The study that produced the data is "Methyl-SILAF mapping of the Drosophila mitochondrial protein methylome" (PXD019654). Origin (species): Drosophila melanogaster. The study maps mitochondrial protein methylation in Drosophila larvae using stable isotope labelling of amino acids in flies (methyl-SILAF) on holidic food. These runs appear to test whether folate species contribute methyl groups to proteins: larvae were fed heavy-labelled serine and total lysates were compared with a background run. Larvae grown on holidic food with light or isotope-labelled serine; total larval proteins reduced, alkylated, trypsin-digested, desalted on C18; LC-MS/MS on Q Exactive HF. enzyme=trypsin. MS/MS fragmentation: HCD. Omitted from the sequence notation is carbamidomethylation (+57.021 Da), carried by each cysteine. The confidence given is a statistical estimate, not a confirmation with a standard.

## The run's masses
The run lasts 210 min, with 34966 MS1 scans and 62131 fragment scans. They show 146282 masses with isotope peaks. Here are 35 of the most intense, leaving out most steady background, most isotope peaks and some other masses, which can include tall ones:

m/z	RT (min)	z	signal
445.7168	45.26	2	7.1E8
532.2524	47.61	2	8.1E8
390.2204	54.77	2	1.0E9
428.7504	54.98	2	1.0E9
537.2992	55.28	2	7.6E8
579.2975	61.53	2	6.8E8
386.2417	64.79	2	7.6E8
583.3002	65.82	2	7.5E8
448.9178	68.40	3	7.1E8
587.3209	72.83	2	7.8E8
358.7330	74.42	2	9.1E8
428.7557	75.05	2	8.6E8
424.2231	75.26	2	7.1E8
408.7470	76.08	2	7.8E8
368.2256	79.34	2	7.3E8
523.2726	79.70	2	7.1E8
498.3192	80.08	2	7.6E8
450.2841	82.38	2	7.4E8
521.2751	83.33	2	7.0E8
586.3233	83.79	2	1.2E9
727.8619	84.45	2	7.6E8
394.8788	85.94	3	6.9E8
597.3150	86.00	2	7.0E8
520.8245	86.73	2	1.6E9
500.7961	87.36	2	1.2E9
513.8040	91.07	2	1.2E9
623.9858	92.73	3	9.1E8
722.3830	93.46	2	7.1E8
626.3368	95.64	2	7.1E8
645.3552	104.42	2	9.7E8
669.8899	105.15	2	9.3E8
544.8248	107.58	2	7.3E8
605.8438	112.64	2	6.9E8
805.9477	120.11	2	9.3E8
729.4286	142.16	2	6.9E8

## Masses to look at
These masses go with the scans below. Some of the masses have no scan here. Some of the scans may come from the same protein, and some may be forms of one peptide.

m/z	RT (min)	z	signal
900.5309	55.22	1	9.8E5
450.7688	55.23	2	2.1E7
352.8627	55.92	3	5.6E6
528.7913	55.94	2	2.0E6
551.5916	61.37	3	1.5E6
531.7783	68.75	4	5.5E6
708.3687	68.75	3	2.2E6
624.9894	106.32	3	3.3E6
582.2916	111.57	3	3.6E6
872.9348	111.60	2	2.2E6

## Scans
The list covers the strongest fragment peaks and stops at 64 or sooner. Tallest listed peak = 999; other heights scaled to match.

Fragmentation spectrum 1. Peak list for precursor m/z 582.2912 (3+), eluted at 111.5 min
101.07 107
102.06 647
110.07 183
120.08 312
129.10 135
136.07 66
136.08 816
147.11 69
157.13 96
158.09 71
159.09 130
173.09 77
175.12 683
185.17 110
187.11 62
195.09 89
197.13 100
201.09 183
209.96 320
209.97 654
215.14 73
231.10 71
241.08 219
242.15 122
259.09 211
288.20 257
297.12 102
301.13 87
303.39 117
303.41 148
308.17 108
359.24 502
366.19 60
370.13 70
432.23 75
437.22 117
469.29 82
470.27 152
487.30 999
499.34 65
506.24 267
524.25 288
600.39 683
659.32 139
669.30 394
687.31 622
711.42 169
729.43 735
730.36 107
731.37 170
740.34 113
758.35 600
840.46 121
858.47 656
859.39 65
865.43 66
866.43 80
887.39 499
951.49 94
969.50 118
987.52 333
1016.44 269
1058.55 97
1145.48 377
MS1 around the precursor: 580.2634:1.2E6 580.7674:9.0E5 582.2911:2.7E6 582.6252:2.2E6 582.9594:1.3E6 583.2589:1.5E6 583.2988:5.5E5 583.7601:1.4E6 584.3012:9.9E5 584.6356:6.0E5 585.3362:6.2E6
Leading candidate: HGIESYAEEEIQAIR
Chance of being right: 99%
From: von Willebrand factor A domain-containing protein 8 (c12.2, Q9W347)
Matched peaks: 175.12 y1; 288.20 y2; 359.24 y3; 487.30 y4; 600.39 y5; 729.43 y6; 858.47 y7; 987.52 y8; 1058.55 y9; 195.09 b2; 308.17 b3; 437.22 b4; 524.25 b5; 687.31 b6; 758.35 b7; 887.39 b8; 1016.44 b9; 1145.48 b10; 158.09 y1-NH3; 469.29 y4-H2O; 470.27 y4-NH3; 711.42 y6-H2O; 840.46 y7-H2O; 969.50 y8-H2O; 506.24 b5-H2O; 669.30 b6-H2O; 740.34 b7-H2O; 659.32 a6; 730.36 a7; 859.39 a8; 173.09 int. AE-CO; 201.09 int. AE; 231.10 int. EE-CO; 241.08 int. EE-H2O; 242.15 int. IQ; 259.09 int. EE; 101.07 immonium Q; 102.06 immonium E; 110.07 immonium H; 136.08 immonium Y

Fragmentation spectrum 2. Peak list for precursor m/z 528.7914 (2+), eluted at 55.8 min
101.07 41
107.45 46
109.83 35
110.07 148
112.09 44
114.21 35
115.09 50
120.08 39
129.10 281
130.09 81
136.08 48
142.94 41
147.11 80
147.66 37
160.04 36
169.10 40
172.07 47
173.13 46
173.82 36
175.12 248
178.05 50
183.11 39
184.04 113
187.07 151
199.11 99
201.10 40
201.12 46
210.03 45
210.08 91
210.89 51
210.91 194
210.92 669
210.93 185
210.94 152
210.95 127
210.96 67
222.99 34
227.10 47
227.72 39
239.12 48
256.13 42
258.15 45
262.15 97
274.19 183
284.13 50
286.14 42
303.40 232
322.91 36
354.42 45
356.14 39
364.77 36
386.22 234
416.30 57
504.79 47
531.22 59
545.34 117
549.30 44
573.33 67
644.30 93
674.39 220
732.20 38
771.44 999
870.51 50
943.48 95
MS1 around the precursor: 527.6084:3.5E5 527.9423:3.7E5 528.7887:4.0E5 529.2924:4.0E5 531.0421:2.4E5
Leading candidate: ADVPEEIKR
Chance of being right: 99%
From: von Willebrand factor A domain-containing protein 8 (c12.2, Q9W347)
Matched peaks: 175.12 y1; 416.30 y3; 545.34 y4; 674.39 y5; 771.44 y6; 386.22 y6++; 870.51 y7; 187.07 b2; 286.14 b3; 258.15 a3; 356.14 int. PEE; 112.09 immonium R-NH3

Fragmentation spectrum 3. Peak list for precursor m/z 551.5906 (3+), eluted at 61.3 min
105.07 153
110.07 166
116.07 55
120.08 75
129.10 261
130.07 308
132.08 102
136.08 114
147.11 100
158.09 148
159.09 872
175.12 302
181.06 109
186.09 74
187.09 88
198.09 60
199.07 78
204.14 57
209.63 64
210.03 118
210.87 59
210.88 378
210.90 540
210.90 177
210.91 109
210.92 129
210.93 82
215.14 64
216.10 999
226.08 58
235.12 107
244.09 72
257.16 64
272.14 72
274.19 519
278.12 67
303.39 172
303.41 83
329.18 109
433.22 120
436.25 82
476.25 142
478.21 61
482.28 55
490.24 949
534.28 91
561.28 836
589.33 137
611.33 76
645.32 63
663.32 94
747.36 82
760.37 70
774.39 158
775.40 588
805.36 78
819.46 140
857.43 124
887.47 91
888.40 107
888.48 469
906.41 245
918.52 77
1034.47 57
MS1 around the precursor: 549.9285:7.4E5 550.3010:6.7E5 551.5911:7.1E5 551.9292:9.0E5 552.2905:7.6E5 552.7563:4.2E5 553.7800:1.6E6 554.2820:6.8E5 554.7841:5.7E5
Leading candidate: NEPHVGGNTWAGGSGGR
Chance of being right: 99%
From: von Willebrand factor A domain-containing protein 8 (c12.2, Q9W347)
Matched peaks: 175.12 y1; 433.22 y5; 490.24 y6; 561.28 y7; 747.36 y8; 244.09 b2; 478.21 b4; 805.36 b8; 906.41 b9; 158.09 y1-NH3; 272.14 y3-NH3; 226.08 b2-H2O; 888.40 b9-H2O; 216.10 a2; 186.09 int. AGG; 235.12 int. PH; 110.07 immonium H; 159.09 immonium W
Likely also present: TNLYEHGIR [z=2] - 329.18 b3; 482.28 y4; 611.33 y5; 774.39 y6; 887.47 y7

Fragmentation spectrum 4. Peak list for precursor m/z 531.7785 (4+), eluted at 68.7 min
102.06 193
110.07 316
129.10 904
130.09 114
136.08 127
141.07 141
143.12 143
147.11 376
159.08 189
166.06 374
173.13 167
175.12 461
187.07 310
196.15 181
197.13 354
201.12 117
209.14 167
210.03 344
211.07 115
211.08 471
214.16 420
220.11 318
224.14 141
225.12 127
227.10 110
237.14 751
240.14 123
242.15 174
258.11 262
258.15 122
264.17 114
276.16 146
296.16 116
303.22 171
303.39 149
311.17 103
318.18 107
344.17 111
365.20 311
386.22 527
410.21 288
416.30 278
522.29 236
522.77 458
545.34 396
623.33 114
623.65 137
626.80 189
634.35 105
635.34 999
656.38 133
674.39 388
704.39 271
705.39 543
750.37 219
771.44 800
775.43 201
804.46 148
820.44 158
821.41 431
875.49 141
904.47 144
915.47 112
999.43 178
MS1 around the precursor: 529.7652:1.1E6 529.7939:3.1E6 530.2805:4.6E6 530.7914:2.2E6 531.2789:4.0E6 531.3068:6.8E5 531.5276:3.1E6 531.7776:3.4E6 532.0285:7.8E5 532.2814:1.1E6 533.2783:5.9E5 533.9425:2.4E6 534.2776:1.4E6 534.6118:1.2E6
Leading candidate: VHQLSDEEKADVPEEIKR isolated at M+2
Chance of being right: 99%
From: von Willebrand factor A domain-containing protein 8 (c12.2, Q9W347)
Matched peaks: 175.12 y1; 303.22 y2; 416.30 y3; 545.34 y4; 674.39 y5; 771.44 y6; 386.22 y6++; 237.14 b2; 365.20 b3; 626.80 b11++; 264.17 y4-H2O++; 656.38 y5-H2O; 209.14 a2; 102.06 immonium E; 110.07 immonium H

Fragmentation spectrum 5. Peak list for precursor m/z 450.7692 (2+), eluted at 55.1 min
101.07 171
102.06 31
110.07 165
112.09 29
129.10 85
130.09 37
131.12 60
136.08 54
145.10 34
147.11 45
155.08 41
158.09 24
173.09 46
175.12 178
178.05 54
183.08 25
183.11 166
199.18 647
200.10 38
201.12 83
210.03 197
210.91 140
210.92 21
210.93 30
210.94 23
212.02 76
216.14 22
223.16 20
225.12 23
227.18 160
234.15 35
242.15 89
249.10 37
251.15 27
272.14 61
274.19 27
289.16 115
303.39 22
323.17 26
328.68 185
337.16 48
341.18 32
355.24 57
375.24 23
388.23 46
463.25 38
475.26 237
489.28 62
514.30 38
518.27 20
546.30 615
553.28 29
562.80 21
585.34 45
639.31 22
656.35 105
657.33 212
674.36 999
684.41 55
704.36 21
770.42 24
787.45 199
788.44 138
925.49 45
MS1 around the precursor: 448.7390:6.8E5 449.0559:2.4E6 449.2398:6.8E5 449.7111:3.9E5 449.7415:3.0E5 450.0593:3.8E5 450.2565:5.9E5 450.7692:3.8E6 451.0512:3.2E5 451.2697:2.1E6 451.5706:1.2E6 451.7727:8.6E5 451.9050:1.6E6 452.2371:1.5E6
Leading candidate: ILQASVNR
Chance of being right: 99%
From: von Willebrand factor A domain-containing protein 8 (c12.2, Q9W347)
Matched peaks: 175.12 y1; 289.16 y2; 388.23 y3; 475.26 y4; 546.30 y5; 674.36 y6; 787.45 y7; 227.18 b2; 355.24 b3; 158.09 y1-NH3; 272.14 y2-NH3; 656.35 y6-H2O; 657.33 y6-NH3; 328.68 y6-H2O++; 770.42 y7-NH3; 199.18 a2; 200.10 int. QA; 242.15 int. LQ; 101.07 immonium Q; 112.09 immonium R-NH3

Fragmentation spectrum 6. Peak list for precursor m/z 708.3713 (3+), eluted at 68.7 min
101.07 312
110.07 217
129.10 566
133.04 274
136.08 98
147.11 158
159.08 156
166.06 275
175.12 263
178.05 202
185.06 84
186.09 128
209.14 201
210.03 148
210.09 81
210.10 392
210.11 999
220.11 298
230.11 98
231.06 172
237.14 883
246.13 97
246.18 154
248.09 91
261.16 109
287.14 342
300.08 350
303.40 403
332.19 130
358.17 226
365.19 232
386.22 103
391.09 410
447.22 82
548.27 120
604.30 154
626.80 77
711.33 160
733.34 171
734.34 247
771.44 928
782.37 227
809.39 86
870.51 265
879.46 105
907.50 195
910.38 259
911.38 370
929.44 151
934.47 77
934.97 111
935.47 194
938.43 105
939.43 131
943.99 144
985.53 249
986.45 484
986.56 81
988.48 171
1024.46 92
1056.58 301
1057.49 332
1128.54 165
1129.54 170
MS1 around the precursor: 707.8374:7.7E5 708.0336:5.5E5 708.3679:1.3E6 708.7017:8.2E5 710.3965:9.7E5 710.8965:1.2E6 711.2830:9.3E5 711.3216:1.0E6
Leading candidate: VHQLSDEEKADVPEEIKR isolated at M+1
Chance of being right: 99%
From: von Willebrand factor A domain-containing protein 8 (c12.2, Q9W347)
Matched peaks: 175.12 y1; 771.44 y6; 386.22 y6++; 870.51 y7; 985.53 y8; 1056.58 y9; 879.46 y15++; 237.14 b2; 365.19 b3; 809.39 b7; 938.43 b8; 626.80 b11++; 934.47 y16-H2O++; 934.97 y16-NH3++; 209.14 a2; 101.07 immonium Q; 110.07 immonium H; 935.47 y16-NH3++ iso1; 939.43 b8 iso1

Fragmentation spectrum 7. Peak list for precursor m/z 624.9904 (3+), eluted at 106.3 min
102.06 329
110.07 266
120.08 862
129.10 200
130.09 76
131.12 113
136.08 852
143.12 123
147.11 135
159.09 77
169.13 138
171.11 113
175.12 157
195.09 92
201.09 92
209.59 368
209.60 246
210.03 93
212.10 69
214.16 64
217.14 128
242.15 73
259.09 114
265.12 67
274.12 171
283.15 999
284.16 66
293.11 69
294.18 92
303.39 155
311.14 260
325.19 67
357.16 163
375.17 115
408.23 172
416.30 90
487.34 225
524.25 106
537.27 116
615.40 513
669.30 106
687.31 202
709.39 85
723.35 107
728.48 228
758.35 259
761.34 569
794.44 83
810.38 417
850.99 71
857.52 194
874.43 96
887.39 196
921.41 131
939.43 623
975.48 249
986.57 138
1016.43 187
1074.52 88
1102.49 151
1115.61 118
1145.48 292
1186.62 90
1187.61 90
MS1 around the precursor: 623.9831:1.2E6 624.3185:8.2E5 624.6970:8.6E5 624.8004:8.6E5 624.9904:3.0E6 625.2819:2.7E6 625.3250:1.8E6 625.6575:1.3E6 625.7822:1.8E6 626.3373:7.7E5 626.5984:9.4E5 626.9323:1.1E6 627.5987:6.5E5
Relative to scan 1, the neutral mass is about 128.10 Da heavier. The peaks in common include scan 1's b2, b5, b6, b7, b8, b9 and b10. Moved by the same mass: that scan's y2 to 416.30 (y3 here), y3 to 487.34 (y4 here), y4 to 615.40 (y5 here), y5 to 728.48 (y6 here), y6 to 857.52 (y7 here).
Leading candidate: HGIESYAEEEIQAIRK
Chance of being right: 99%
From: von Willebrand factor A domain-containing protein 8 (c12.2, Q9W347)
Matched peaks: 147.11 y1; 416.30 y3; 487.34 y4; 615.40 y5; 728.48 y6; 857.52 y7; 986.57 y8; 1115.61 y9; 195.09 b2; 524.25 b5; 687.31 b6; 758.35 b7; 887.39 b8; 1016.43 b9; 1145.48 b10; 129.10 y1-H2O; 130.09 y1-NH3; 669.30 b6-H2O; 102.06 immonium E; 110.07 immonium H; 136.08 immonium Y
Likely also present: FYESWENFK [z=2] - 294.18 y2; 311.14 b2; 408.23 y3; 537.27 y4; 723.35 y5; 810.38 y6; 939.43 y7; 1102.49 y8

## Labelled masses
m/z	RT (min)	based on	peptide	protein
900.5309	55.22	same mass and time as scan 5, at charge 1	ILQASVNR	c12.2
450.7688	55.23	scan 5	ILQASVNR	c12.2
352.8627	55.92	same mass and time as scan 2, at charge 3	ADVPEEIKR	c12.2
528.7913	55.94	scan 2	ADVPEEIKR	c12.2
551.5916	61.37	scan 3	NEPHVGGNTWAGGSGGR	c12.2
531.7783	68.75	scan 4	VHQLSDEEKADVPEEIKR isolated at M+2	c12.2
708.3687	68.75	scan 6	VHQLSDEEKADVPEEIKR isolated at M+1	c12.2
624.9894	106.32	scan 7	HGIESYAEEEIQAIRK	c12.2
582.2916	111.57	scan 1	HGIESYAEEEIQAIR	c12.2
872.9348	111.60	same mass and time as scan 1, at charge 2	HGIESYAEEEIQAIR	c12.2

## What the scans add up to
- Scans 1, 2, 3, 4, 5, 6 and 7: 6 peptides of von Willebrand factor A domain-containing protein 8 (c12.2, Q9W347). These scans cover residues 999-1014, 1017-1024, 1042-1058 and 1078-1095 of its 1386 residues.